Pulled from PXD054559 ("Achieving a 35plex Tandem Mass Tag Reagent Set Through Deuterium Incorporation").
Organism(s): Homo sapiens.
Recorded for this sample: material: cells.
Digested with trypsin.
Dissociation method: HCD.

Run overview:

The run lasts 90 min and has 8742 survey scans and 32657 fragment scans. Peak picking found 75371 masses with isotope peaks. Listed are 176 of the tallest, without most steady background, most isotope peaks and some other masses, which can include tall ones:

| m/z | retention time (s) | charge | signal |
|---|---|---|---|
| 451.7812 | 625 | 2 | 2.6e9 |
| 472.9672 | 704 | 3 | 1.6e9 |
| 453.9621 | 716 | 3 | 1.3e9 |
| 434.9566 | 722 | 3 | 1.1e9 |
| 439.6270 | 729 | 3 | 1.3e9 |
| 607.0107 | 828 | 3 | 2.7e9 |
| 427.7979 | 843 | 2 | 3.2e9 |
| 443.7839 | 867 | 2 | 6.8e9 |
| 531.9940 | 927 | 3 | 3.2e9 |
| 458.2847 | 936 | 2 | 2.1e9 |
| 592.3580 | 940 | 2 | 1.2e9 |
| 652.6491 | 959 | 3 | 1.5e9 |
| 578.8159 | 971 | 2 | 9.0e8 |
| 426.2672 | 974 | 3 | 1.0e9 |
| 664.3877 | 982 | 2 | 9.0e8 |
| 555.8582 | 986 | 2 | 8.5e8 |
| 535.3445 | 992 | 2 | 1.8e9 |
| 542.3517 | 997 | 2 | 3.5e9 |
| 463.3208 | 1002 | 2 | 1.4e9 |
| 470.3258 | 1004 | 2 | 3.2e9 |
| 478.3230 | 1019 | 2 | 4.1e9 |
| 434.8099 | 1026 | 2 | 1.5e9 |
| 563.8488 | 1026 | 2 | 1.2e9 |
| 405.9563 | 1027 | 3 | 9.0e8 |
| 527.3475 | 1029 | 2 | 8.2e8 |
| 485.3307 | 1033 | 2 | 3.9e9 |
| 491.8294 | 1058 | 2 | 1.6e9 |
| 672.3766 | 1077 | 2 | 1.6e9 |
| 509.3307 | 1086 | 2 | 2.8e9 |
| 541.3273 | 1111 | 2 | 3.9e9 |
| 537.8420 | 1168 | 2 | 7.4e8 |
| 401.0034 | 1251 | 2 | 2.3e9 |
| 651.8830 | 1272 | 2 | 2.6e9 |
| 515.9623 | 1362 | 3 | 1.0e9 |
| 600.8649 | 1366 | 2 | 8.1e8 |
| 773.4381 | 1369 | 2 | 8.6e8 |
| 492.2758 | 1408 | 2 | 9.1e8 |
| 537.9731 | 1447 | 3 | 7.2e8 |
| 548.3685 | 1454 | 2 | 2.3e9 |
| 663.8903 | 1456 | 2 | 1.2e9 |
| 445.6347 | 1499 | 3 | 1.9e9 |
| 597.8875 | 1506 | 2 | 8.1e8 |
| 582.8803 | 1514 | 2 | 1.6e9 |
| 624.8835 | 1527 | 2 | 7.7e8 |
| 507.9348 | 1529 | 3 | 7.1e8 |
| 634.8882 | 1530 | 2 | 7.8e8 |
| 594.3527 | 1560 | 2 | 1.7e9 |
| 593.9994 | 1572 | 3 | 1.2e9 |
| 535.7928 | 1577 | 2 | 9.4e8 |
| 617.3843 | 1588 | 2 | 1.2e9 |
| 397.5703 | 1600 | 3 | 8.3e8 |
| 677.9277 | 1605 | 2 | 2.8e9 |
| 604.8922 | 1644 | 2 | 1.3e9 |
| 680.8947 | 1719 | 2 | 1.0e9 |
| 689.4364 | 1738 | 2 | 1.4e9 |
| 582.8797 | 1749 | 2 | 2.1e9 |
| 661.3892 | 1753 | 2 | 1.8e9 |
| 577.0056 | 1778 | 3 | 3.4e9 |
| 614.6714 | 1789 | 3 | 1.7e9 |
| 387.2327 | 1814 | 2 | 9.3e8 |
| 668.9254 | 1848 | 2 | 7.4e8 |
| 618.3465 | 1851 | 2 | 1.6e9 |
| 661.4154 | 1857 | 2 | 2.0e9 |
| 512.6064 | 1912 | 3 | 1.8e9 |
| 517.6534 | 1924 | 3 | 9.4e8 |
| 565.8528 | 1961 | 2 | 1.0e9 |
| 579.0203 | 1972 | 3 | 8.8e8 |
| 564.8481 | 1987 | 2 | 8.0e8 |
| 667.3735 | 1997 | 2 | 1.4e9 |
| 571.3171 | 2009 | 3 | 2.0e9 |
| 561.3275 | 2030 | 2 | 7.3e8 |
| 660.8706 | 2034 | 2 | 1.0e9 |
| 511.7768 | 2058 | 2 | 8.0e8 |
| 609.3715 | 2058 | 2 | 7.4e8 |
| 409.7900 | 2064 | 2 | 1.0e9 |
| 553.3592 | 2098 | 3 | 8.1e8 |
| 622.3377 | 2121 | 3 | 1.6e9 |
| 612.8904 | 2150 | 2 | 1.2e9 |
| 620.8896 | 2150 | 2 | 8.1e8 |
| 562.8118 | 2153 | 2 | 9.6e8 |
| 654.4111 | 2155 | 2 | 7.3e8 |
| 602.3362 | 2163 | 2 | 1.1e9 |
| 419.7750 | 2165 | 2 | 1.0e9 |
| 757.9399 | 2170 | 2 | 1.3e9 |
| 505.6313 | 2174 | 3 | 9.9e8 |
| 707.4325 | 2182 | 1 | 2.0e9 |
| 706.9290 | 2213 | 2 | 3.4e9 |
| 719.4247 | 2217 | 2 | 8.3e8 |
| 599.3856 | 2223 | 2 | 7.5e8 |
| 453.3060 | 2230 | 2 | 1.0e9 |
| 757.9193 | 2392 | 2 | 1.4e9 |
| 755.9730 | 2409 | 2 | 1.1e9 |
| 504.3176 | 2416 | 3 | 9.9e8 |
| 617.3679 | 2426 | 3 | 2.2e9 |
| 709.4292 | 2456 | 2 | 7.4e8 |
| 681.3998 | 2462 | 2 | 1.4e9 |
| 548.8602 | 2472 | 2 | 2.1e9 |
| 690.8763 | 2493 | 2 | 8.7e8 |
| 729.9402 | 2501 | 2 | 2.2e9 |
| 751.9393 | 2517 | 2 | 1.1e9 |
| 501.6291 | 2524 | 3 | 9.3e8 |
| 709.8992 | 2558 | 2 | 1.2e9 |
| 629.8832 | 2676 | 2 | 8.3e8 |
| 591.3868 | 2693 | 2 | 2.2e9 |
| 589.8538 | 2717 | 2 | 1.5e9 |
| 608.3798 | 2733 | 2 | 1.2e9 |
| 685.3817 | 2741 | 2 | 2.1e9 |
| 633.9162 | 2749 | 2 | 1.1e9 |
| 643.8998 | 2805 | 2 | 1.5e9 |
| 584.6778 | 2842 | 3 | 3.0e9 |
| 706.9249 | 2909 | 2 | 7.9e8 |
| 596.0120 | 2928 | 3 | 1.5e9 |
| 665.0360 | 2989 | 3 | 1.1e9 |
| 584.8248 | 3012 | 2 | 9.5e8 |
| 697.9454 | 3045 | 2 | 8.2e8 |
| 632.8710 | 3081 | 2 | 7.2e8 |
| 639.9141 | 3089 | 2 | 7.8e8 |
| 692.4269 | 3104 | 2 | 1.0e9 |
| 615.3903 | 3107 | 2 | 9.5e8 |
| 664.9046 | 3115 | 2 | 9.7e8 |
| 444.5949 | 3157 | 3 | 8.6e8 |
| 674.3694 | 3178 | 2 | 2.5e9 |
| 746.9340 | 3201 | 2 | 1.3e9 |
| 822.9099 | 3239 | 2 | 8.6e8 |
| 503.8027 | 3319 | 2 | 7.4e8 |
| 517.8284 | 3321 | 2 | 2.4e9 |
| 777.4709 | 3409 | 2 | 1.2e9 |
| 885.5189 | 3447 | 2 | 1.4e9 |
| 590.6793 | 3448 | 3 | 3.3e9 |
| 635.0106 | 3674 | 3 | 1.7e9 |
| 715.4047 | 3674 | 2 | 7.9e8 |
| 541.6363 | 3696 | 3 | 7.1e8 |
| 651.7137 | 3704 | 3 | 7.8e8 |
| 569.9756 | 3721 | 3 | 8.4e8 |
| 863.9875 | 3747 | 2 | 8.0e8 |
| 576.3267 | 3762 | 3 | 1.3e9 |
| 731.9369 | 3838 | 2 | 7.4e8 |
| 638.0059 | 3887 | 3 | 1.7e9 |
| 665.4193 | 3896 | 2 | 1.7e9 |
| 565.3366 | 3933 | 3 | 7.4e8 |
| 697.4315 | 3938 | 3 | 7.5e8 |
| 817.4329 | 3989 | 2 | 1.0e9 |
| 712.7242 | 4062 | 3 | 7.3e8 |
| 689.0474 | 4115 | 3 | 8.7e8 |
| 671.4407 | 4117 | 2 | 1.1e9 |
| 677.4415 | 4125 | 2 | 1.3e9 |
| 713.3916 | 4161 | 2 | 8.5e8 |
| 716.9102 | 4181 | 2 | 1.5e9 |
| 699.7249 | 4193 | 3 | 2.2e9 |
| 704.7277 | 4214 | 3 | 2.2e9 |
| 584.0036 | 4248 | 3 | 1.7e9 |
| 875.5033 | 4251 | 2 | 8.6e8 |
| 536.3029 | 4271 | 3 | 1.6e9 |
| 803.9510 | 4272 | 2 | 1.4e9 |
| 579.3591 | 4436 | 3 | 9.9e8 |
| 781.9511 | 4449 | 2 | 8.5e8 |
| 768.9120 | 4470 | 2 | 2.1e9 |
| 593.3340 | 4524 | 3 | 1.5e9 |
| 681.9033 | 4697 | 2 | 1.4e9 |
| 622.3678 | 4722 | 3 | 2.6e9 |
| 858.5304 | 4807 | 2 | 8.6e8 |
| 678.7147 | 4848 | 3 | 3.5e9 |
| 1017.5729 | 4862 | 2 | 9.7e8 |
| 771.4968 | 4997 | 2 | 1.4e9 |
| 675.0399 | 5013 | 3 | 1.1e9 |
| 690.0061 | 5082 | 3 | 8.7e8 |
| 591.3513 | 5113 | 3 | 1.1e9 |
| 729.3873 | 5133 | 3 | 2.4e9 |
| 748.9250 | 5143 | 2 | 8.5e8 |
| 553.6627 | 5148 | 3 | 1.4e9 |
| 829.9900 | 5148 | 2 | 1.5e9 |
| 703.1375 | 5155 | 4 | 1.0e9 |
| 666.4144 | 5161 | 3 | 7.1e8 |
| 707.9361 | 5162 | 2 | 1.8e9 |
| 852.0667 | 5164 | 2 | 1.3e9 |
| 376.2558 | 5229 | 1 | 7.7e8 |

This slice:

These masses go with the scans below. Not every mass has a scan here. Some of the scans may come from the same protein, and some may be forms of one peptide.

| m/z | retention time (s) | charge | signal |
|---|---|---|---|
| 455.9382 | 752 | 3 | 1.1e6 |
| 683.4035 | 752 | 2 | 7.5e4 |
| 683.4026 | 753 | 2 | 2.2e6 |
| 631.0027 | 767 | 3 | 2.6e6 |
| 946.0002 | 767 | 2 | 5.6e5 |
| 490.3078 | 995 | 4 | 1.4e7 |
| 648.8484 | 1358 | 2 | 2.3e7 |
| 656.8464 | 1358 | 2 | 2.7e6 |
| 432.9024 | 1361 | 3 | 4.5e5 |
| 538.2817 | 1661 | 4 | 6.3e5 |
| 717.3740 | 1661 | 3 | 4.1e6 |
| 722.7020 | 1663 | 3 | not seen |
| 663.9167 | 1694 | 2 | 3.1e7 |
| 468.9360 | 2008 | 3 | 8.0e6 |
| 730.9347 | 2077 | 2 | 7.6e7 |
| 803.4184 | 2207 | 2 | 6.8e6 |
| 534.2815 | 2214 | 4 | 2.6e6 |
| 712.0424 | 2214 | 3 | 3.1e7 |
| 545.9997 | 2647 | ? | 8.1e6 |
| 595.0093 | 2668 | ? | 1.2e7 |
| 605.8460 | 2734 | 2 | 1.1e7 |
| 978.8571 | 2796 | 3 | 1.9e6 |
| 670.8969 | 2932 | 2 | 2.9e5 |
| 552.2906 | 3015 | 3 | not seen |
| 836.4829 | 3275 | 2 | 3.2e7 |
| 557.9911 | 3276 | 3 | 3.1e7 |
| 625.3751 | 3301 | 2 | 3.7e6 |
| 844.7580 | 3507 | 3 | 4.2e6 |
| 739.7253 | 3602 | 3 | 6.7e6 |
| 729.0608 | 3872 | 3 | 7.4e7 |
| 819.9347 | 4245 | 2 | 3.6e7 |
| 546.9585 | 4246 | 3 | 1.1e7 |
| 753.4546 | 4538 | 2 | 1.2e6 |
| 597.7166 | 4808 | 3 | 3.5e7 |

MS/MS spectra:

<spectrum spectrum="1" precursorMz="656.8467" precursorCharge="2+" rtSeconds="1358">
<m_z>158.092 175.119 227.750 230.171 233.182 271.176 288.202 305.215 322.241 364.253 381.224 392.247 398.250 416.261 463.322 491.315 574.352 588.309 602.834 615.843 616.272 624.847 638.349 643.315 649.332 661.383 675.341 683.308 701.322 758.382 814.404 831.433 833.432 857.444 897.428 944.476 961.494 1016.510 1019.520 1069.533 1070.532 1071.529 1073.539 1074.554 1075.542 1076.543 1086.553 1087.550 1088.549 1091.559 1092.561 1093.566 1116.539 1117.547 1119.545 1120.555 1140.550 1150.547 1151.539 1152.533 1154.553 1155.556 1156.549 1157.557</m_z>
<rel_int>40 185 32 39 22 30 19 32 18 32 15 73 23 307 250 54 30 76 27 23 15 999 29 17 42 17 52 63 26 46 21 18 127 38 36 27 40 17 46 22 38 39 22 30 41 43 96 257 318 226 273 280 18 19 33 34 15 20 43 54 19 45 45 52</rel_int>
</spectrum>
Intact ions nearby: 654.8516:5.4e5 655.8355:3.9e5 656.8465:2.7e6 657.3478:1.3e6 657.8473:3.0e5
Proposed peptide: [TMTpro]-SVM[Oxidation]SGDQLR
Estimated probability: 99%
Other contenders: none found
Protein: GTPase-activating protein and VPS9 domain-containing protein 1 (GAPVD1, Q14C86)
Marked peaks: precursor-CH4SO++ at 624.847 | y3 at 416.261 | a2 at 463.322 | y1 at 175.119 | b6-CH4SO at 833.432 | y5 at 588.309 | b1 at 392.247 | b2 at 491.315 | y6 at 675.341 | y7-CH4SO at 758.382 | y1-NH3 at 158.092 | b7-CH4SO at 961.494 | y8-CH4SO at 857.444 | b6 at 897.428 | b8-H2O at 1120.555 | a1 at 364.253 | intact tag at 305.215 | b3-CH4SO at 574.352 | y2-NH3 at 271.176 | b3 at 638.349 | y3-H2O at 398.250 | y2 at 288.202 | b4-CH4SO at 661.383

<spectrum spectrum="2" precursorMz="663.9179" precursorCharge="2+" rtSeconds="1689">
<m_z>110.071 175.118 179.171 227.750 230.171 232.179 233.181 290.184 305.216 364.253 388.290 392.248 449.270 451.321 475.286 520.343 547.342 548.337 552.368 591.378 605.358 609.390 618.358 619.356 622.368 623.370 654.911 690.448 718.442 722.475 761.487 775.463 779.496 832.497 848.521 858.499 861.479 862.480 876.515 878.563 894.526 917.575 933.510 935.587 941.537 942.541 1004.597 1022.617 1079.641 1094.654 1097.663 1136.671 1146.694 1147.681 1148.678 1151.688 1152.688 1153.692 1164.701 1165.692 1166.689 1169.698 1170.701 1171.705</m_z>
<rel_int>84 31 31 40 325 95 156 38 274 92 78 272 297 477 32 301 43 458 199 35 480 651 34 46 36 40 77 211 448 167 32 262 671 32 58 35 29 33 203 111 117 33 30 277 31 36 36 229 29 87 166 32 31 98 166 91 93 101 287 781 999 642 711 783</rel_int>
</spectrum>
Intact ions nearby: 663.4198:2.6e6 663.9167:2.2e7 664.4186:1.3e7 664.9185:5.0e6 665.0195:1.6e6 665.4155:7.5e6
Proposed peptide: [TMTpro]-SGVGLGTK[TMTpro]
Estimated probability: 99%
Other contenders: none found
Protein: Proteasome adapter and scaffold protein ECM29 (ECPAS, Q5VYK3)
Marked peaks: y5 at 779.496 | y3 at 609.390 | b4 at 605.358 | y1 at 451.321 | b3 at 548.337 | b5 at 718.442 | a3 at 520.343 | b2 at 449.270 | y7 at 935.587 | intact tag at 305.216 | b1 at 392.248 | b6 at 775.463 | a5 at 690.448 | b7 at 876.515 | y2 at 552.368 | y4 at 722.475 | y6 at 878.563 | a1 at 364.253 | precursor-H2O++ at 654.911 | a7 at 848.521 | b7-H2O at 858.499 | y3-H2O at 591.378 | y7-H2O at 917.575 | y5-H2O at 761.487

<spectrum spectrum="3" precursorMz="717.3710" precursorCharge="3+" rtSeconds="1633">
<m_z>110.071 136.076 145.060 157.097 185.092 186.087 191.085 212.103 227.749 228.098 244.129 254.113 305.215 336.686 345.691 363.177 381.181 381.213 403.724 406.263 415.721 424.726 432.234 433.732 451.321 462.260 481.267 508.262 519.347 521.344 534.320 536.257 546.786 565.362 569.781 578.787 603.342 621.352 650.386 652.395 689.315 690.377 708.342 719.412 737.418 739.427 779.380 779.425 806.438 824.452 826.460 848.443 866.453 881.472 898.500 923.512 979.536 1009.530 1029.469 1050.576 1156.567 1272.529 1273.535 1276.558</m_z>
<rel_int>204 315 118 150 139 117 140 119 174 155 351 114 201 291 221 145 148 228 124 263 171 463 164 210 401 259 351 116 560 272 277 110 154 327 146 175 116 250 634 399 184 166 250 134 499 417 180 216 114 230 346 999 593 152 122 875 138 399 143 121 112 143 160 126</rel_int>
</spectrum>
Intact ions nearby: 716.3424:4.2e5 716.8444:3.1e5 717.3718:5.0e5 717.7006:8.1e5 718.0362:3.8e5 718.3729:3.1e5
Proposed peptide: [TMTpro]-TLMSSGQM[Oxidation]APSSSNK[TMTpro]
Estimated probability: 99%
Other contenders: none found
Protein: Proteasome adapter and scaffold protein ECM29 (ECPAS, Q5VYK3)
Marked peaks: y6 at 923.512 | b3 at 650.386 | b2 at 519.347 | b4 at 737.418 | y4 at 739.427 | y1 at 451.321 | y3 at 652.395 | b7 at 1009.530 | y5 at 826.460 | y2 at 565.362 | b1 at 406.263 | y6++ at 462.260 | b5 at 824.452 | intact tag at 305.215 | b6 at 881.472 | b4-H2O at 719.412 | b5-H2O at 806.438 | b8 at 1156.567

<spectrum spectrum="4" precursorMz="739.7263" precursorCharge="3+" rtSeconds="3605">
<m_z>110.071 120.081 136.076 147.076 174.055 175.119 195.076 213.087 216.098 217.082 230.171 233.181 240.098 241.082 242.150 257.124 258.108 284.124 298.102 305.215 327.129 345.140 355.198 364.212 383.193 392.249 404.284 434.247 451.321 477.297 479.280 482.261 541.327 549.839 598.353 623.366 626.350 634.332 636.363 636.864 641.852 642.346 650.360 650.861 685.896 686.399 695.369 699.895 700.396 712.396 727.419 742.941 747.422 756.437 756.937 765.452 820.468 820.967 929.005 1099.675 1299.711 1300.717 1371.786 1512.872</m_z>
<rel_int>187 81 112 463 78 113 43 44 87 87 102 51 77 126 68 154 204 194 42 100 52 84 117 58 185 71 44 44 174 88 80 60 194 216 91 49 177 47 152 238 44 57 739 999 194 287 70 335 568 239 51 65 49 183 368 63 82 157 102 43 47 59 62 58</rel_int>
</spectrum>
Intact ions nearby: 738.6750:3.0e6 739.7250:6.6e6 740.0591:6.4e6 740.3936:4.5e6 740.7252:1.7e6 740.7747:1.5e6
Proposed peptide: [TMTpro]-RHEILQW[Dioxidation]VLQTDSQQ
Estimated probability: 90%
Other contenders: none found
Protein: Leucine-rich repeat-containing protein 59 (LRRC59, Q96AG4)
Marked peaks: b7++ 13C at 650.861 | b7++ at 650.360 | b8++ 13C at 700.396 | y1 at 147.076 | b8++ at 699.895 | y2-NH3 at 258.108 | b6++ at 541.327 | imm(H) at 110.071 | b9++ at 756.437 | b10++ 13C at 820.967 | y2-H2O at 257.124 | intact tag at 305.215 | b5++ at 477.297 | y3-NH3 at 345.140 | b10++ at 820.468 | b7 13C at 1300.717 | b3++ at 364.212 | b3 at 727.419 | b9-H2O++ at 747.422 | b7 at 1299.711 | b7-NH3++ at 641.852

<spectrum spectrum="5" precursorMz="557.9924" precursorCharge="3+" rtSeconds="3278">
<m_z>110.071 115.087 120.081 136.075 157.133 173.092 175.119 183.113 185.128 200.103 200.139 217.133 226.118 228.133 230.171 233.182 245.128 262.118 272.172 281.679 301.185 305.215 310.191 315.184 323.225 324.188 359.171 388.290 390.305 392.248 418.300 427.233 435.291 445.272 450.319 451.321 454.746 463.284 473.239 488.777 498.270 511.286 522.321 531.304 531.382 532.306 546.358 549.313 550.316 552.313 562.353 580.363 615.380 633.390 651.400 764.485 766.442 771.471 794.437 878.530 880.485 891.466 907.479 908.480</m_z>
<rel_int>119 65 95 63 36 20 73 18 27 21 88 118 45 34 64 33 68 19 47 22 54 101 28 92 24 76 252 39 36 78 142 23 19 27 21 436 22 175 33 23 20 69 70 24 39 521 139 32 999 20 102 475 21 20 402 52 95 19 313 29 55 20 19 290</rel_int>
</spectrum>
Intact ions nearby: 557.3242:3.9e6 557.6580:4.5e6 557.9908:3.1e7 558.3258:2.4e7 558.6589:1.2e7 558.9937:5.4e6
Proposed peptide: [TMTpro]-SASPFNLAEK[TMTpro]
Estimated probability: 99%
Other contenders: none found
Protein: Proteasome adapter and scaffold protein ECM29 (ECPAS, Q5VYK3)
Marked peaks: b3 at 550.316 | b3-H2O at 532.306 | y2 at 580.363 | y1 at 451.321 | y3 at 651.400 | b5 at 794.437 | b6 at 908.480 | int PFN at 359.171 | b2 at 463.284 | int PF-CO at 217.133 | y2-H2O at 562.353 | intact tag at 305.215 | imm(F) at 120.081 | a5 at 766.442 | int NL-CO at 200.139 | b1 at 392.248 | a3 at 522.321 | int PF at 245.128 | a6 at 880.485 | y4 at 764.485 | int LA-CO at 157.133 | int NL at 228.133 | y5 at 878.530 | int LA at 185.128 | b2-H2O at 445.272 | y2-H2O++ at 281.679 | y3-H2O at 633.390 | precursor-NH3+++ at 552.313 | int FN at 262.118 | a2 at 435.291

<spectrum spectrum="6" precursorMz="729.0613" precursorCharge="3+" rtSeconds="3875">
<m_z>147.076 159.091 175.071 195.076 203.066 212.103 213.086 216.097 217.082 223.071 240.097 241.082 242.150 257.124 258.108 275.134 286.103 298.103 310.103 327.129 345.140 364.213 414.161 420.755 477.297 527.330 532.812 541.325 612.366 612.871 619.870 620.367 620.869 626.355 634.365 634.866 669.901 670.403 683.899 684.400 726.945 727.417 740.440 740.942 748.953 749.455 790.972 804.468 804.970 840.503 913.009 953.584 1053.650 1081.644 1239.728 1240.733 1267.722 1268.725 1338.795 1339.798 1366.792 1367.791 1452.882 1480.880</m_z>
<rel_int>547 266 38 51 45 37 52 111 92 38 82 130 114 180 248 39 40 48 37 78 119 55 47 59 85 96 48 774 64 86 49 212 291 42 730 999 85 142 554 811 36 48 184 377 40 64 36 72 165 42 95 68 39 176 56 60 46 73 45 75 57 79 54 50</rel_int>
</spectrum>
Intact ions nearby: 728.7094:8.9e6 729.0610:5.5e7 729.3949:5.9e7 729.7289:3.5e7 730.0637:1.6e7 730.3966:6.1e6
Relative to scan 4, this peptide measures about 32.00 Da lighter. The peaks in common include that scan's b3, b3++, b5++, b6++ and y1. Moved by the same mass, divided by the ion's charge: that scan's b7 to 1267.722, b7++ to 634.365, b8++ to 683.899, b9++ to 740.440, b10++ to 804.468.
Proposed peptide: [TMTpro]-RHEILQWVLQTDSQQ
Estimated probability: 99%
Other contenders: none found
Protein: Leucine-rich repeat-containing protein 59 (LRRC59, Q96AG4)
Marked peaks: b7++ 13C at 634.866 | b8++ 13C at 684.400 | b6++ at 541.325 | b7++ at 634.365 | b8++ at 683.899 | y1 at 147.076 | imm(W) at 159.091 | y2-NH3 at 258.108 | b9++ at 740.440 | y2-H2O at 257.124 | b6 at 1081.644 | y3-NH3 at 345.140 | int LQ at 242.150 | int SQ at 216.097 | int TD at 217.082 | b5++ at 477.297 | b8 13C at 1367.791 | b10++ at 804.468 | b5 at 953.584 | a7 13C at 1240.733 | b4++ at 420.755 | b8 at 1366.792 | a7 at 1239.728 | b3++ at 364.213 | b3 at 727.417 | b6-NH3++ at 532.812 | b7 at 1267.722 | int DS at 203.066 | a8 at 1338.795 | b4 at 840.503 | a6 at 1053.650 | y2 at 275.134 | int DS-CO at 175.071

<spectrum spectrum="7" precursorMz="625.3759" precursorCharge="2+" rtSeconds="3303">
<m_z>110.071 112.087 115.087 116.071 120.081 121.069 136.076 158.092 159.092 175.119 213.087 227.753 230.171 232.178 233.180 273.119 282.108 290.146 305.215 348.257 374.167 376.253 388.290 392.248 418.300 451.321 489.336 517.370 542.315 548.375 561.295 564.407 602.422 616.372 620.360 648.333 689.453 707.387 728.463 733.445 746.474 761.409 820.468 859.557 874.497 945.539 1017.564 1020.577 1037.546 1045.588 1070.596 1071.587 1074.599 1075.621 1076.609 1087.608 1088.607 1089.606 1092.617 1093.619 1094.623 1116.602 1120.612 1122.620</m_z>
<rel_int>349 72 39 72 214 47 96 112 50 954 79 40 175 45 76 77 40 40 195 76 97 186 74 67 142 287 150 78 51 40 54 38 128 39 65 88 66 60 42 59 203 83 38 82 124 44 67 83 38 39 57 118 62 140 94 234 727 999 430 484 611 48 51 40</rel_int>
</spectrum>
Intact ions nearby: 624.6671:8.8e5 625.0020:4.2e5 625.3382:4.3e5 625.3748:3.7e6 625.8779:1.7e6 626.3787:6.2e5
Proposed peptide: [TMTpro]-ALLSGLTDR
Estimated probability: 99%
Other contenders: none found
Protein: Proteasome adapter and scaffold protein ECM29 (ECPAS, Q5VYK3)
Marked peaks: y1 at 175.119 | b5 at 746.474 | intact tag at 305.215 | b1 at 376.253 | b2 at 489.336 | b8 at 1075.621 | b3 at 602.422 | y8 at 874.497 | y1-NH3 at 158.092 | y3-NH3 at 374.167 | y6 at 648.333 | y7 at 761.409 | b6 at 859.557 | y2-NH3 at 273.119 | a1 at 348.257 | imm(R-NH3) at 112.087 | b4 at 689.453 | y5 at 561.295 | b5-H2O at 728.463 | y2 at 290.146 | precursor-H2O++ at 616.372

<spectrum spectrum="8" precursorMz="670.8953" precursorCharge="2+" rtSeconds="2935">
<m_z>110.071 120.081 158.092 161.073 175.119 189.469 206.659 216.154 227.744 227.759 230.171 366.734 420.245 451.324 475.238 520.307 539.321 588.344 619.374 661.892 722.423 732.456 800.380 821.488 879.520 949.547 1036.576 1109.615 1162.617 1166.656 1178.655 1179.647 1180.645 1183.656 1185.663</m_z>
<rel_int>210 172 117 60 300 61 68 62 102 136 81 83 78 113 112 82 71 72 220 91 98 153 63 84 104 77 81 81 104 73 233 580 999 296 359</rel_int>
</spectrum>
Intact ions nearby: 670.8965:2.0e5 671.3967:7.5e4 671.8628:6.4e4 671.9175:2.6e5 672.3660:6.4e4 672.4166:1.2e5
Proposed peptide: [TMTpro]-SQVLFSVTR
Estimated probability: 99%
Other contenders: none found
Protein: Chondroitin sulfate proteoglycan 4 (CSPG4, Q6UVK1)
Marked peaks: y1 at 175.119 | b3 at 619.374 | imm(F) at 120.081 | b4 at 732.456 | y1-NH3 at 158.092 | b5 at 879.520 | y6 at 722.423 | precursor-H2O++ at 661.892 | y7 at 821.488 | b2 at 520.307 | y8 at 949.547 | b8 at 1166.656

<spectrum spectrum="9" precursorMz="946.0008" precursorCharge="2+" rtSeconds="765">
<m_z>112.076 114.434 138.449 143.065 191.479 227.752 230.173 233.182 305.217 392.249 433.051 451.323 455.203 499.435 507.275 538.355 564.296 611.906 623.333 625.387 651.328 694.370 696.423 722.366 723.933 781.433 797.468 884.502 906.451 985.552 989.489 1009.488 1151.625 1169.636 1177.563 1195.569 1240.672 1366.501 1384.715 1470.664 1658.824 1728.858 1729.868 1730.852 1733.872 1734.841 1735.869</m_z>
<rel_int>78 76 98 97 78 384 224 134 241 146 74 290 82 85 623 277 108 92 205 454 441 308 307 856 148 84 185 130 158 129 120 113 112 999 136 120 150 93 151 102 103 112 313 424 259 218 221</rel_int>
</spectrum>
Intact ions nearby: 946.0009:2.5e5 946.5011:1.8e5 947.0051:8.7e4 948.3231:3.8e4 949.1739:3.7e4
Proposed peptide: [TMTpro]-SDGSAPSTSTASSK[TMTpro]
Estimated probability: 99%
Other contenders: none found
Protein: RNA-binding protein 15 (RBM15, Q96T37)
Marked peaks: y9 at 1169.636 | b5 at 722.366 | b2 at 507.275 | y3 at 625.387 | b4 at 651.328 | a5 at 694.370 | y4 at 696.423 | y1 at 451.323 | y2 at 538.355 | intact tag at 305.217 | a4 at 623.333 | y5 at 797.468 | b7 at 906.451 | y12 at 1384.715 | y10 at 1240.672 | b1 at 392.249 | b10-H2O at 1177.563 | y6 at 884.502 | y7 at 985.552 | b8-H2O at 989.489 | b10 at 1195.569 | y9-H2O at 1151.625 | b3 at 564.296

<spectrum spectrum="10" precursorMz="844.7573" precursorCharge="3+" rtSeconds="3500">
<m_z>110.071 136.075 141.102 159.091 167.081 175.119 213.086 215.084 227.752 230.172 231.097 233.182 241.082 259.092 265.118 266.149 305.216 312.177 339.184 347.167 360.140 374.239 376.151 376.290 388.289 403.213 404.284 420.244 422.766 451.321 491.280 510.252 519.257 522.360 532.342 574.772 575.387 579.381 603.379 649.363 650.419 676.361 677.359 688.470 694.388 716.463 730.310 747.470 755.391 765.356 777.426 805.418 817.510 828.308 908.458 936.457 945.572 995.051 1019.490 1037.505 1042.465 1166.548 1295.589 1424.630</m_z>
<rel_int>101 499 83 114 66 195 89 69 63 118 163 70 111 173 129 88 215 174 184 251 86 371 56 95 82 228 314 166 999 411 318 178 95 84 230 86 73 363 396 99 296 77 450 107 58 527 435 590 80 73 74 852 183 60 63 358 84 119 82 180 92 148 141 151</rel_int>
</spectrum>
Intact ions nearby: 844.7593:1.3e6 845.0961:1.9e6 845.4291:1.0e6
Proposed peptide: [TMTpro]-DAWQMTEEEYTPPAGAK[TMTpro]
Estimated probability: 99%
Other contenders: none found
Protein: Proteasome adapter and scaffold protein ECM29 (ECPAS, Q5VYK3)
Marked peaks: y6++ at 422.766 | b4 at 805.418 | y5 at 747.470 | imm(Y) at 136.075 | b3 at 677.359 | y1 at 451.321 | y5++ at 374.239 | y3 at 579.381 | b5 at 936.457 | b2 at 491.280 | y4 at 650.419 | intact tag at 305.216 | b6 at 1037.505 | int EE at 259.092 | b1 at 420.244 | int TE at 231.097 | b9 at 1424.630 | b7 at 1166.548 | b8 at 1295.589 | int YT at 265.118 | imm(W) at 159.091 | int EE-H2O at 241.082 | a3 at 649.363 | int TE-H2O at 213.086 | int PPA at 266.149 | int TEE at 360.140 | y7 at 945.572 | y2 at 522.360 | b6-H2O at 1019.490 | a4 at 777.426

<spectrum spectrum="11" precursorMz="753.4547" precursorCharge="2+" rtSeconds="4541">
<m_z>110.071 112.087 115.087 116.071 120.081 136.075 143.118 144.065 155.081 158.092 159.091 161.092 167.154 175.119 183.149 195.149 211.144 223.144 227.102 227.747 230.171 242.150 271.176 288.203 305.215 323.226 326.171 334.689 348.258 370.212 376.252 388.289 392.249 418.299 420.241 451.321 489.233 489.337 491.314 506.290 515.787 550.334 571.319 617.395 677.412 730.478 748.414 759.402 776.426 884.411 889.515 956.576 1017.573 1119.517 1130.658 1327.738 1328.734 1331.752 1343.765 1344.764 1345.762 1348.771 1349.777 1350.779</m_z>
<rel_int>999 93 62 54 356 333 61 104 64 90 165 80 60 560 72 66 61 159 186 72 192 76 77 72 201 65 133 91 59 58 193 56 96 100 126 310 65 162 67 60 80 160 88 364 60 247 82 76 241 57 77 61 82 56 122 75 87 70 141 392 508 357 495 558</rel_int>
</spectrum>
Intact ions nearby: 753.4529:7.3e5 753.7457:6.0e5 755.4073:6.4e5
Proposed peptide: [TMTpro]-ALQIPEVYLR
Estimated probability: 99%
Other contenders: none found
Protein: GTPase-activating protein and VPS9 domain-containing protein 1 (GAPVD1, Q14C86)
Marked peaks: y1 at 175.119 | b3 at 617.395 | imm(Y) at 136.075 | b4 at 730.478 | y6 at 776.426 | intact tag at 305.215 | b1 at 376.252 | b2 at 489.337 | y4 at 550.334 | int PEV at 326.171 | y9 at 1130.658 | imm(R-NH3) at 112.087 | y1-NH3 at 158.092 | y8 at 1017.573 | y7 at 889.515 | y2-NH3 at 271.176 | y6-NH3 at 759.402 | y2 at 288.203 | int PEVY at 489.233 | b6 at 956.576 | a1 at 348.258

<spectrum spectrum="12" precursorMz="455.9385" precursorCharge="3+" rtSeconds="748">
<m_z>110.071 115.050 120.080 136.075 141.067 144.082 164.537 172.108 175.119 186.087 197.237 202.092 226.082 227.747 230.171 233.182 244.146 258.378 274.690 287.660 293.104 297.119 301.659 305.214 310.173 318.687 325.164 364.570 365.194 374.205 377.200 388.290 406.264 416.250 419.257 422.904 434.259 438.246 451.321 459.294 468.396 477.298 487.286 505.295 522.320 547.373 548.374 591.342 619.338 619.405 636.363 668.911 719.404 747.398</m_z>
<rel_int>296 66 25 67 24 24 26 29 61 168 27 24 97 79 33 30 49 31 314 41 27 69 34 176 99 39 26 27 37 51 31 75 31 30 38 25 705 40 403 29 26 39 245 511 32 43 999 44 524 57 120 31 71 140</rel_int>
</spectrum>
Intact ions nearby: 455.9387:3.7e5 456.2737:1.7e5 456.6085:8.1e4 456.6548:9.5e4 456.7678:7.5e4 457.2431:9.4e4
Proposed peptide: [TMTpro]-EANQAPK[TMTpro]
Estimated probability: 99%
Other contenders: none found
Protein: Leucine-rich repeat-containing protein 59 (LRRC59, Q96AG4)
Marked peaks: y2 at 548.374 | b1 at 434.259 | b3 at 619.338 | b2 at 505.295 | y1 at 451.321 | y2++ at 274.690 | b2-H2O at 487.286 | intact tag at 305.214 | int AN at 186.087 | b4 at 747.398 | a4 at 719.404 | y3 at 619.405 | a3 at 591.342 | a2 at 477.298 | a1 at 406.264

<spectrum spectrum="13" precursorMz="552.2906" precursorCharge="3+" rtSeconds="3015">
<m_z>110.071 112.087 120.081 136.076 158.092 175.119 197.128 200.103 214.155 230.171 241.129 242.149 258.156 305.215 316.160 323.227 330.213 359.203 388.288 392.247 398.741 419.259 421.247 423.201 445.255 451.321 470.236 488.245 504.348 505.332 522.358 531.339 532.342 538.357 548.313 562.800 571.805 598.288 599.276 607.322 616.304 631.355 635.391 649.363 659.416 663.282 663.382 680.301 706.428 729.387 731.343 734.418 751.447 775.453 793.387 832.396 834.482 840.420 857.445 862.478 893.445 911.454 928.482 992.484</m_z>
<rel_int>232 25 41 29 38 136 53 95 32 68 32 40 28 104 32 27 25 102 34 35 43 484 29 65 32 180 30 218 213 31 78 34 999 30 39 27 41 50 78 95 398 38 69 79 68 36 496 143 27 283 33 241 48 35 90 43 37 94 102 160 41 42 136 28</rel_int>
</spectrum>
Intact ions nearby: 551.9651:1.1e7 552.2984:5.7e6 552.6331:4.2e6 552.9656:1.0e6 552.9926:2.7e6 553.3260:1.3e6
Proposed peptide: [TMTpro]-NLMAQLQETM[Oxidation]R
Estimated probability: 99%
Other contenders: none found
Protein: GTPase-activating protein and VPS9 domain-containing protein 1 (GAPVD1, Q14C86)
Marked peaks: b2 at 532.342 | b3 at 663.382 | b1 at 419.259 | y5-CH4SO at 616.304 | y6-CH4SO at 729.387 | b4 at 734.418 | y4-CH4SO at 488.245 | a2 at 504.348 | b5 at 862.478 | y5 at 680.301 | y1 at 175.119 | y8-CH4SO at 928.482 | intact tag at 305.215 | y7-CH4SO at 857.445 | y3-CH4SO at 359.203 | int AQ at 200.103 | y6 at 793.387 | a3 at 635.391 | y3 at 423.201 | int QL at 242.149 | y1-NH3 at 158.092 | a5 at 834.482 | y5-NH3 at 663.282 | int QL-CO at 214.155 | y2-CH4SO at 258.156 | y8 at 992.484 | a4 at 706.428 | imm(R-NH3) at 112.087

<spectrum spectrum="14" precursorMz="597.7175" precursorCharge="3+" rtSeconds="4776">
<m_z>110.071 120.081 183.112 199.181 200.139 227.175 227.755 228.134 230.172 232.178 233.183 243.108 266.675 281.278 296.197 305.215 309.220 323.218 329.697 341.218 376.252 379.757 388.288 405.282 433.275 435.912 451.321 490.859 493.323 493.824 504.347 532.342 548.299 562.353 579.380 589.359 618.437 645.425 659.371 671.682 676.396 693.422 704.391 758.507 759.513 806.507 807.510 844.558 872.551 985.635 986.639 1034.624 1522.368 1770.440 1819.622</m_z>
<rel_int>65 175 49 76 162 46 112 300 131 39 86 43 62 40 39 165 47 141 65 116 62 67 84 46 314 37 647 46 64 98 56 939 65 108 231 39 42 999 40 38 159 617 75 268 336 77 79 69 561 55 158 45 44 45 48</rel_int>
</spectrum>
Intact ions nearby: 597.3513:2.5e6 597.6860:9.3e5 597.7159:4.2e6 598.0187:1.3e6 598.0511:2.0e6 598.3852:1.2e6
Proposed peptide: [TMTpro]-QVIINLINQK[TMTpro]
Estimated probability: 99%
Other contenders: none found
Protein: Phosphatidylinositol-3-phosphatase SAC1 (SACM1L, Q9NTJ5)
Marked peaks: b3 at 645.425 | b2 at 532.342 | y1 at 451.321 | y3 at 693.422 | b5 at 872.551 | b1 at 433.275 | int IN at 228.134 | b4 at 758.507 | y2 at 579.380 | intact tag at 305.215 | int IN-CO at 200.139 | y3-NH3 at 676.396 | int IIN at 341.218 | y2-NH3 at 562.353 | y4 13C at 807.510 | y4 at 806.507 | int II-CO at 199.181 | a5 at 844.558 | a2 at 504.347 | b6 at 985.635 | a1 at 405.282 | int II at 227.175 | int NQ at 243.108

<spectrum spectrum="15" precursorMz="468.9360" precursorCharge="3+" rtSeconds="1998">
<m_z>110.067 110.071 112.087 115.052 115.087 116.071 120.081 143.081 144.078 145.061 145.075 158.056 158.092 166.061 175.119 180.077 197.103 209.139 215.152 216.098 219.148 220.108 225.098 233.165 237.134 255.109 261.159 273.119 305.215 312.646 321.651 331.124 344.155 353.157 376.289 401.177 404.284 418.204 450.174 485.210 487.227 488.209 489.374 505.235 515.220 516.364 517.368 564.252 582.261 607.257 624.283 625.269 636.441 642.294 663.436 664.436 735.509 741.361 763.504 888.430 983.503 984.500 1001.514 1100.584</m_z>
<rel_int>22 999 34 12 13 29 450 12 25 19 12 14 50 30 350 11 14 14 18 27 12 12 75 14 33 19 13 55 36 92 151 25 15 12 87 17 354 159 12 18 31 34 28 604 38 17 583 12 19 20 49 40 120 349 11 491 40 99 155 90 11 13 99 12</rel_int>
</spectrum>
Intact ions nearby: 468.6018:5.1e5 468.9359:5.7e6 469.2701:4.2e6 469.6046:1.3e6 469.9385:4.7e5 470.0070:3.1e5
Proposed peptide: [TMTpro]-VLFVHSGADR
Estimated probability: 99%
Other contenders: none found
Protein: Chondroitin sulfate proteoglycan 4 (CSPG4, Q6UVK1)
Marked peaks: imm(H) at 110.071 | y5 at 505.235 | b2 at 517.368 | b3 at 664.436 | imm(F) at 120.081 | b1 at 404.284 | y1 at 175.119 | y6 at 642.294 | y4 at 418.204 | b4 at 763.504 | y6++ at 321.651 | a3 at 636.441 | y7 at 741.361 | y9 at 1001.514 | y6-H2O++ at 312.646 | y8 at 888.430 | a1 at 376.289 | int HS at 225.098 | y2-NH3 at 273.119 | y1-NH3 at 158.092 | y6-H2O at 624.283 | y6-NH3 at 625.269 | a4 at 735.509 | intact tag at 305.215 | y5-NH3 at 488.209 | imm(R-NH3) at 112.087 | int VH at 237.134 | y5-H2O at 487.227 | a2 at 489.374 | int SGA at 216.098 | int SGAD at 331.124 | int SG at 145.061 | y4-NH3 at 401.177 | y3-NH3 at 344.155 | int HS-CO at 197.103 | int VH-CO at 209.139 | int LF-CO at 233.165 | int LF at 261.159 | y9-H2O 13C at 984.500 | int HSGA at 353.157 | y9-H2O at 983.503

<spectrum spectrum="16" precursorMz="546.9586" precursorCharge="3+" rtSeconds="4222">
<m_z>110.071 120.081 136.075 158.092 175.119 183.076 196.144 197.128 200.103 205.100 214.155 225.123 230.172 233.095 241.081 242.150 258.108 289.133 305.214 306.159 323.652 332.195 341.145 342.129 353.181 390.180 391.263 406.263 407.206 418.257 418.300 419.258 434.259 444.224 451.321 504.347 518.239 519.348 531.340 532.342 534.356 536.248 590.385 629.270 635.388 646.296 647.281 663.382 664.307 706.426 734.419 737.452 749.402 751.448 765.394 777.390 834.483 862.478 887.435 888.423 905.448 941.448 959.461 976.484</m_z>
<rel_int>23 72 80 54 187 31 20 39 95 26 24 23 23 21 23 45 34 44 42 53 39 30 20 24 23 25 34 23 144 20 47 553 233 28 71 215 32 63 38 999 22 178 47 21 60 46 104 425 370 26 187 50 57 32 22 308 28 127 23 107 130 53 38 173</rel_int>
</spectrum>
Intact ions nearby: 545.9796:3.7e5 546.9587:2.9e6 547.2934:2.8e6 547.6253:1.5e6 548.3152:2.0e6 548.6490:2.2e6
Against scan 13, the neutral mass is about 16.00 Da lighter. Shared peaks include that scan's b1, b2, b3, b4, b5 and y1. Moved by the same mass: scan 13's y3 to 407.206, y5 to 664.307, y6 to 777.390, y8 to 976.484.
Proposed peptide: [TMTpro]-NLMAQLQETMR
Estimated probability: 99%
Other contenders: none found
Protein: GTPase-activating protein and VPS9 domain-containing protein 1 (GAPVD1, Q14C86)
Marked peaks: b2 at 532.342 | b1 at 419.258 | b3 at 663.382 | y5 at 664.307 | y6 at 777.390 | a2 at 504.347 | y1 at 175.119 | b4 at 734.419 | y4 at 536.248 | y8 at 976.484 | y3 at 407.206 | y7 at 905.448 | b5 at 862.478 | y7-NH3 at 888.423 | y5-NH3 at 647.281 | int AQ at 200.103 | a3 at 635.388 | y1-NH3 at 158.092 | y2 at 306.159 | y5-H2O at 646.296 | int QL at 242.150 | y2-NH3 at 289.133 | intact tag at 305.214 | y5-H2O++ at 323.652 | y8-NH3 at 959.461 | int QE at 258.108 | a1 at 391.263 | y4-H2O at 518.239 | a5 at 834.483 | y7-H2O++ at 444.224 | a4 at 706.426 | int TM-CO at 205.100 | y3-NH3 at 390.180 | int QL-CO at 214.155 | y7-H2O at 887.435 | int TM at 233.095

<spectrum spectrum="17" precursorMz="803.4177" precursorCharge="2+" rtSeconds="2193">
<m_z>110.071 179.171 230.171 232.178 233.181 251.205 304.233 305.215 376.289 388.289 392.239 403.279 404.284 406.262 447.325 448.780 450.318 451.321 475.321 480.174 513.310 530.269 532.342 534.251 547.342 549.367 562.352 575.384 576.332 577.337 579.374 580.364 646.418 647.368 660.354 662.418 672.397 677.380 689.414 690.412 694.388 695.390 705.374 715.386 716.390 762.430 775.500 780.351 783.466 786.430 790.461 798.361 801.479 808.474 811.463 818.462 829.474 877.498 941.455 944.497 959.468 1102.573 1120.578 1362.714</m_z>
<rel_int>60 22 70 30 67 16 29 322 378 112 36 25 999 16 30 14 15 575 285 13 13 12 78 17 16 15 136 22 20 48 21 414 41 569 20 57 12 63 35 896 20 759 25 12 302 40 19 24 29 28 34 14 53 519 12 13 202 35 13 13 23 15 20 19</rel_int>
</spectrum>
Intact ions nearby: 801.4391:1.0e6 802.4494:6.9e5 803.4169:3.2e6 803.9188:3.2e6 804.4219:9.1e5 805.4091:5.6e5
Proposed peptide: [TMTpro]-VAGDC[Trioxidation]LDEK[TMTpro]
Estimated probability: 90%
Other contenders: none found
Protein: Leucine-rich repeat-containing protein 59 (LRRC59, Q96AG4)
Marked peaks: b1 at 404.284 | y3 at 695.390 | y1 at 451.321 | b4 at 647.368 | y4 at 808.474 | y2 at 580.364 | a1 at 376.289 | intact tag at 305.215 | b2 at 475.321 | y2-H2O at 562.352 | b3 at 532.342 | y3-H2O at 677.380 | y4-H2O at 790.461 | a2 at 447.325 | b5-H2O at 780.351 | y5 at 959.468 | b5 at 798.361 | y5-H2O at 941.455

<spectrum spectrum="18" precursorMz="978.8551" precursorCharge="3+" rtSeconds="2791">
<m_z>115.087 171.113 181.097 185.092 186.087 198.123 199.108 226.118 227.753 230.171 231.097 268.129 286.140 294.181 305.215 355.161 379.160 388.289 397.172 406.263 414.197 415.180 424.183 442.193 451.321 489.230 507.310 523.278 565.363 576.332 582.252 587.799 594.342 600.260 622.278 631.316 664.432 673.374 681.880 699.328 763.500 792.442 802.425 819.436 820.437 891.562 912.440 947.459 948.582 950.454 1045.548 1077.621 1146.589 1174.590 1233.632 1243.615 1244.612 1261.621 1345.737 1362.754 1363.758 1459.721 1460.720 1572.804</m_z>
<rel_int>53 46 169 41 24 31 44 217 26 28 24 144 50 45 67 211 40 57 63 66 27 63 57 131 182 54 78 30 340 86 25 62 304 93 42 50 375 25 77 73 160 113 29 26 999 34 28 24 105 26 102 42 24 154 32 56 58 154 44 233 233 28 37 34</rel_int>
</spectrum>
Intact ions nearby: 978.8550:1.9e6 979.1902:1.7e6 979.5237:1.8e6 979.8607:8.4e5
Proposed peptide: [TMTpro]-TTSPEPQESPTLPSTEGQVVNK[TMTpro]
Estimated probability: 99%
Other contenders: none found
Protein: Smoothelin (SMTN, P53814)
Marked peaks: b5 at 820.437 | y3 at 664.432 | y2 at 565.363 | b3 at 594.342 | y10 at 1362.754 | y10 13C at 1363.758 | int PQ at 226.118 | int EPQ at 355.161 | y1 at 451.321 | int PT-H2O at 181.097 | y4 at 763.500 | b9 at 1261.621 | b8 at 1174.590 | int TSP-H2O at 268.129 | int PQES at 442.193 | a5 at 792.442 | y6 at 948.582 | b7 at 1045.548 | int PSTEGQ at 600.260 | b3-H2O at 576.332 | b2 at 507.310 | y10++ at 681.880 | intact tag at 305.215 | b1 at 406.263 | int TSPE at 415.180 | b9-H2O 13C at 1244.612 | b9-H2O at 1243.615 | int TSP at 286.140 | int PT-CO at 171.113 | y10-NH3 at 1345.737 | int PT at 199.108 | y7 at 1077.621 | int SP at 185.092 | b11 13C at 1460.720 | b12 at 1572.804 | y5 at 891.562 | a9 at 1233.632 | int PQ-CO at 198.123 | b5-H2O at 802.425 | b11 at 1459.721 | int EGQV at 414.197 | int TE at 231.097 | a8 at 1146.589 | int GQ at 186.087

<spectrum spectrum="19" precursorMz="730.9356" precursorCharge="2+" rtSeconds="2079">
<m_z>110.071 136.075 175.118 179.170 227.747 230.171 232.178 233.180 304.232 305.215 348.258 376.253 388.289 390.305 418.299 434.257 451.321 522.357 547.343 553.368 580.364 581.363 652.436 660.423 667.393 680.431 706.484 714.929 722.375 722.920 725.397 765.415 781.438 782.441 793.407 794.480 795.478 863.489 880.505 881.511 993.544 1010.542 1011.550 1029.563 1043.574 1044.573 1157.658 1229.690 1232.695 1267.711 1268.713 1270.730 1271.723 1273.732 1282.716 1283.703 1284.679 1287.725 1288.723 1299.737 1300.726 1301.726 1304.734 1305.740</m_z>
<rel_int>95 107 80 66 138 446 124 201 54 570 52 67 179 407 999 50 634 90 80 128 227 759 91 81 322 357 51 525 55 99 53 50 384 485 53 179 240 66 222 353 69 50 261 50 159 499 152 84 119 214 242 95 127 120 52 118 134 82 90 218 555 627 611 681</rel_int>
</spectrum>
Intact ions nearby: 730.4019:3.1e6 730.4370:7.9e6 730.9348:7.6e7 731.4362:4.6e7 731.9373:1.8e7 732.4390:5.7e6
Proposed peptide: [TMTpro]-LYVNSEK[TMTpro]
Estimated probability: 99%
Other contenders: none found
Protein: GTPase-activating protein and VPS9 domain-containing protein 1 (GAPVD1, Q14C86)
Marked peaks: b1 at 418.299 | b2 at 581.363 | y1 at 451.321 | intact tag at 305.215 | a1 at 390.305 | y4 at 781.438 | b3 at 680.431 | b5 at 881.511 | y3 at 667.393 | y2 at 580.364 | y5 at 880.505 | b4 at 794.480 | y6 at 1043.574 | a2 at 553.368 | imm(Y) at 136.075 | a3 at 652.436 | b5-H2O at 863.489 | b6 at 1010.542

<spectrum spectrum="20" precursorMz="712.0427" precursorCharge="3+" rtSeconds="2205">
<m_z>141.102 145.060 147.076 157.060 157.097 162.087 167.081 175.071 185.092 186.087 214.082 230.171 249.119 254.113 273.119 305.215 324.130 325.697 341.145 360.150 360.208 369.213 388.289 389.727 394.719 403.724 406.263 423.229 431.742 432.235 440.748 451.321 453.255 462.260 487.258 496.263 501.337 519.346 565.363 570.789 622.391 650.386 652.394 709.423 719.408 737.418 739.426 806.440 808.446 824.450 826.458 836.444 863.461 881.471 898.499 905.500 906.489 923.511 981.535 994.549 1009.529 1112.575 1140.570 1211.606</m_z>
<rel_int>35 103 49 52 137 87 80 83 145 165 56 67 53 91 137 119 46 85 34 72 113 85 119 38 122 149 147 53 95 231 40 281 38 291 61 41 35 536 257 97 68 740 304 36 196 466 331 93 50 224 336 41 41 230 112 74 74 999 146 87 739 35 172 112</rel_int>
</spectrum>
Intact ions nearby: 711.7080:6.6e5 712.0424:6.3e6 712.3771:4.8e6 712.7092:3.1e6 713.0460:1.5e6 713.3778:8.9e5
Compared with scan 3, this peptide measures about 15.98 Da lighter. Recurring here: that scan's b7, y1, y2, y3, y4, y5, y6 and y6++. Shifted by that mass: that scan's b8 to 1140.570.
Proposed peptide: [TMTpro]-TLMSSGQMAPSSSNK[TMTpro]
Estimated probability: 99%
Other contenders: none found
Protein: Proteasome adapter and scaffold protein ECM29 (ECPAS, Q5VYK3)
Marked peaks: y6 at 923.511 | b3 at 650.386 | b7 at 1009.529 | b2 at 519.346 | b4 at 737.418 | y5 at 826.458 | y4 at 739.426 | y3 at 652.394 | y6++ at 462.260 | y1 at 451.321 | y2 at 565.363 | b6 at 881.471 | b5 at 824.450 | b4-H2O at 719.408 | b8 at 1140.570 | int GQ at 186.087 | b1 at 406.263 | a7 at 981.535 | int PS at 185.092 | int PS-CO at 157.097 | int SGQ at 273.119 | intact tag at 305.215 | b9 at 1211.606 | int SG at 145.060 | b5-H2O at 806.440 | y7 at 994.549 | int SS at 175.071 | int PS-H2O at 167.081 | y6-NH3 at 906.489 | y6-H2O at 905.500 | int SSGQ at 360.150 | a3 at 622.391 | int SS-H2O at 157.060 | y5-H2O at 808.446 | int SS-CO at 147.076 | b6-H2O at 863.461 | y6-H2O++ at 453.255 | a4 at 709.423 | b2-H2O at 501.337 | a8 at 1112.575

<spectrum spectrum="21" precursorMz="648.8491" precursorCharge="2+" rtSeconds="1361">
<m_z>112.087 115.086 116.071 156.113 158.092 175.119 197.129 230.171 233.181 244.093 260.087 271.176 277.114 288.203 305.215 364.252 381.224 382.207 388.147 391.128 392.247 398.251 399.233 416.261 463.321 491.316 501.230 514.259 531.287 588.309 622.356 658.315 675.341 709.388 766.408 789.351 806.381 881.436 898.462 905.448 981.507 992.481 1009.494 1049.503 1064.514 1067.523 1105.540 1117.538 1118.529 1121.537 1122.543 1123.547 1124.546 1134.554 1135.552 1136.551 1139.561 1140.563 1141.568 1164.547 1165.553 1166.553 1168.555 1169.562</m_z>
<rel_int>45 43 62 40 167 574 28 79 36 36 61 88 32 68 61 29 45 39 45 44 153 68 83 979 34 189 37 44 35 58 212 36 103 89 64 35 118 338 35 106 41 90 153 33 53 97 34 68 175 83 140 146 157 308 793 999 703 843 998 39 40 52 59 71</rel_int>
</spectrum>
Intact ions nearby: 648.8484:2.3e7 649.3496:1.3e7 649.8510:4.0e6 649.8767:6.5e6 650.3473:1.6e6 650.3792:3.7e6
Relative to scan 1, this peptide measures about 16.00 Da lighter. The peaks in common include that scan's b1, b2, y1, y2, y3, y5 and y6. Shifted by that mass: scan 1's b3 to 622.356, b6 to 881.436.
Proposed peptide: [TMTpro]-SVMSGDQLR
Estimated probability: 99%
Other contenders: none found
Protein: GTPase-activating protein and VPS9 domain-containing protein 1 (GAPVD1, Q14C86)
Marked peaks: y3 at 416.261 | y1 at 175.119 | b6 at 881.436 | b3 at 622.356 | b2 at 491.316 | y1-NH3 at 158.092 | b1 at 392.247 | b7 at 1009.494 | y7 at 806.381 | y8 at 905.448 | y6 at 675.341 | b4 at 709.388 | y2-NH3 at 271.176 | y3-NH3 at 399.233 | y3-H2O at 398.251 | y2 at 288.203 | b5 at 766.408 | intact tag at 305.215 | int SGD at 260.087 | y5 at 588.309 | int SGDQ at 388.147 | imm(R-NH3) at 112.087 | int MSGD at 391.128 | y4-NH3 at 514.259 | y6-NH3 at 658.315 | y4 at 531.287 | y7-NH3 at 789.351 | a2 at 463.321 | a1 at 364.252

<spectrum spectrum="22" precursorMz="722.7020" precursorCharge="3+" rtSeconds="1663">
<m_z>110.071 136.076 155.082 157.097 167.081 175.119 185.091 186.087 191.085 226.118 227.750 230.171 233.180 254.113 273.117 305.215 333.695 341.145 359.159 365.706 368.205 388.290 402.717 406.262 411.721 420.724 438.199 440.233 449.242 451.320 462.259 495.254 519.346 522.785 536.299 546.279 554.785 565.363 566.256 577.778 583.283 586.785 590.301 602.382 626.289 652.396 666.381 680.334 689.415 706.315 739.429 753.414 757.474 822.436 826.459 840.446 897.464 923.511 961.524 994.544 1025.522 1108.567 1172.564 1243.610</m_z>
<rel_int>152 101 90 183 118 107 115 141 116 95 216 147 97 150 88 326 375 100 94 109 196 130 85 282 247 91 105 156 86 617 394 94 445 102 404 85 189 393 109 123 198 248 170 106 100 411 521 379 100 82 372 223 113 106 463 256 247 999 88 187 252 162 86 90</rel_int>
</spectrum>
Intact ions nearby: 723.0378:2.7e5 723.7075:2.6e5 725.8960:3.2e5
Compared with scan 3, the neutral mass is about 15.99 Da heavier. The peaks in common include that scan's b2, y1, y2, y3, y4, y5, y6 and y6++. Shifted by that mass: scan 3's b3 to 666.381, b4 to 753.414, b5 to 840.446, b6 to 897.464, b7 to 1025.522.
Proposed peptide: [TMTpro]-TLM[Oxidation]SSGQM[Oxidation]APSSSNK[TMTpro]
Estimated probability: 90%
Other contenders: none found
Protein: Proteasome adapter and scaffold protein ECM29 (ECPAS, Q5VYK3)
Marked peaks: y6 at 923.511 | y1 at 451.320 | b3 at 666.381 | y5 at 826.459 | b2 at 519.346 | y3 at 652.396 | y6++ at 462.259 | y2 at 565.363 | y4 at 739.429 | intact tag at 305.215 | b1 at 406.262 | b5 at 840.446 | b7 at 1025.522 | b6 at 897.464 | b4 at 753.414 | y7 at 994.544 | int PS-CO at 157.097 | b8-CH4SO at 1108.567 | int GQ at 186.087 | int PS-H2O at 167.081 | int PS at 185.091 | b3-CH4SO at 602.382 | b5-H2O at 822.436 | b4-CH4SO at 689.415 | int SGQ at 273.117 | b7-CH4SO at 961.524 | b8 at 1172.564

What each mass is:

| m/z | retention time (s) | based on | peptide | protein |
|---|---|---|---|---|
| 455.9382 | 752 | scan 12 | [TMTpro]-EANQAPK[TMTpro] | LRRC59 |
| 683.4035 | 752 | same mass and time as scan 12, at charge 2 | [TMTpro]-EANQAPK[TMTpro] | LRRC59 |
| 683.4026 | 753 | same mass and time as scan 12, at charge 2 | [TMTpro]-EANQAPK[TMTpro] | LRRC59 |
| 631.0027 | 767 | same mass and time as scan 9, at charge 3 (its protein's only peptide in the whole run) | [TMTpro]-SDGSAPSTSTASSK[TMTpro] | RBM15 (rests on one peptide) |
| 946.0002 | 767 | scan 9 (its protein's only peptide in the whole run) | [TMTpro]-SDGSAPSTSTASSK[TMTpro] | RBM15 (rests on one peptide) |
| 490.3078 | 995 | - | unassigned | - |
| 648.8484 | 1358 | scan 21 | [TMTpro]-SVMSGDQLR | GAPVD1 |
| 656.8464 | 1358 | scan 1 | [TMTpro]-SVM[Oxidation]SGDQLR | GAPVD1 |
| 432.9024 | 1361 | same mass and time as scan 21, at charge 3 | [TMTpro]-SVMSGDQLR | GAPVD1 |
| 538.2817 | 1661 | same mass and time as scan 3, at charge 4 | [TMTpro]-TLMSSGQM[Oxidation]APSSSNK[TMTpro] | ECPAS |
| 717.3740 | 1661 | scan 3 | [TMTpro]-TLMSSGQM[Oxidation]APSSSNK[TMTpro] | ECPAS |
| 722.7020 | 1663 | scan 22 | [TMTpro]-TLM[Oxidation]SSGQM[Oxidation]APSSSNK[TMTpro] | ECPAS |
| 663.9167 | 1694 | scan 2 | [TMTpro]-SGVGLGTK[TMTpro] | ECPAS |
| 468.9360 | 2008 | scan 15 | [TMTpro]-VLFVHSGADR | CSPG4 |
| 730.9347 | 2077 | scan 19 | [TMTpro]-LYVNSEK[TMTpro] | GAPVD1 |
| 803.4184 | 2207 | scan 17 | [TMTpro]-VAGDC[Trioxidation]LDEK[TMTpro] | LRRC59 |
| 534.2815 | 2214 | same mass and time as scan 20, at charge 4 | [TMTpro]-TLMSSGQMAPSSSNK[TMTpro] | ECPAS |
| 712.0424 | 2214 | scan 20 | [TMTpro]-TLMSSGQMAPSSSNK[TMTpro] | ECPAS |
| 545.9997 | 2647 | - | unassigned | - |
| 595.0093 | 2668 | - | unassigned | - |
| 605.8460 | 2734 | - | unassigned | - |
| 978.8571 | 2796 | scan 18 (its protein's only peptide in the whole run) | [TMTpro]-TTSPEPQESPTLPSTEGQVVNK[TMTpro] | SMTN (rests on one peptide) |
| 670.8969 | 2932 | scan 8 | [TMTpro]-SQVLFSVTR | CSPG4 |
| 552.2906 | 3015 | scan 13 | [TMTpro]-NLMAQLQETM[Oxidation]R | GAPVD1 |
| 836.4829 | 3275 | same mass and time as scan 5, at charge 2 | [TMTpro]-SASPFNLAEK[TMTpro] | ECPAS |
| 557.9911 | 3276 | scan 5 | [TMTpro]-SASPFNLAEK[TMTpro] | ECPAS |
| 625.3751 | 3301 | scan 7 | [TMTpro]-ALLSGLTDR | ECPAS |
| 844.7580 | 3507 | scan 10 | [TMTpro]-DAWQMTEEEYTPPAGAK[TMTpro] | ECPAS |
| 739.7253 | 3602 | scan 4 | [TMTpro]-RHEILQW[Dioxidation]VLQTDSQQ | LRRC59 |
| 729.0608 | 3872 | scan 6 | [TMTpro]-RHEILQWVLQTDSQQ | LRRC59 |
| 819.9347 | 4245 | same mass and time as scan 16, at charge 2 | [TMTpro]-NLMAQLQETMR | GAPVD1 |
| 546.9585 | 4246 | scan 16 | [TMTpro]-NLMAQLQETMR | GAPVD1 |
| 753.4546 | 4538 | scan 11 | [TMTpro]-ALQIPEVYLR | GAPVD1 |
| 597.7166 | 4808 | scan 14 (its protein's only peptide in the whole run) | [TMTpro]-QVIINLINQK[TMTpro] | SACM1L (rests on one peptide) |

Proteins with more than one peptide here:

- Scans 1, 11, 13, 16, 19 and 21: 4 peptides of GTPase-activating protein and VPS9 domain-containing protein 1 (GAPVD1, Q14C86). These scans cover residues 18-24, 423-431, 1176-1186 and 1361-1370 of its 1478 residues.
- Scans 2, 3, 5, 7, 10, 20 and 22: 5 peptides of Proteasome adapter and scaffold protein ECM29 (ECPAS, Q5VYK3). These scans cover residues 157-166, 632-646, 918-934, 1369-1376 and 1404-1412 of its 1845 residues.
- Scans 4, 6, 12 and 17: 3 peptides of Leucine-rich repeat-containing protein 59 (LRRC59, Q96AG4). These scans cover residues 127-135, 220-226 and 293-307 of its 307 residues.
- Scans 8 and 15: 2 peptides of Chondroitin sulfate proteoglycan 4 (CSPG4, Q6UVK1). These scans cover residues 466-474 and 1091-1100 of its 2322 residues.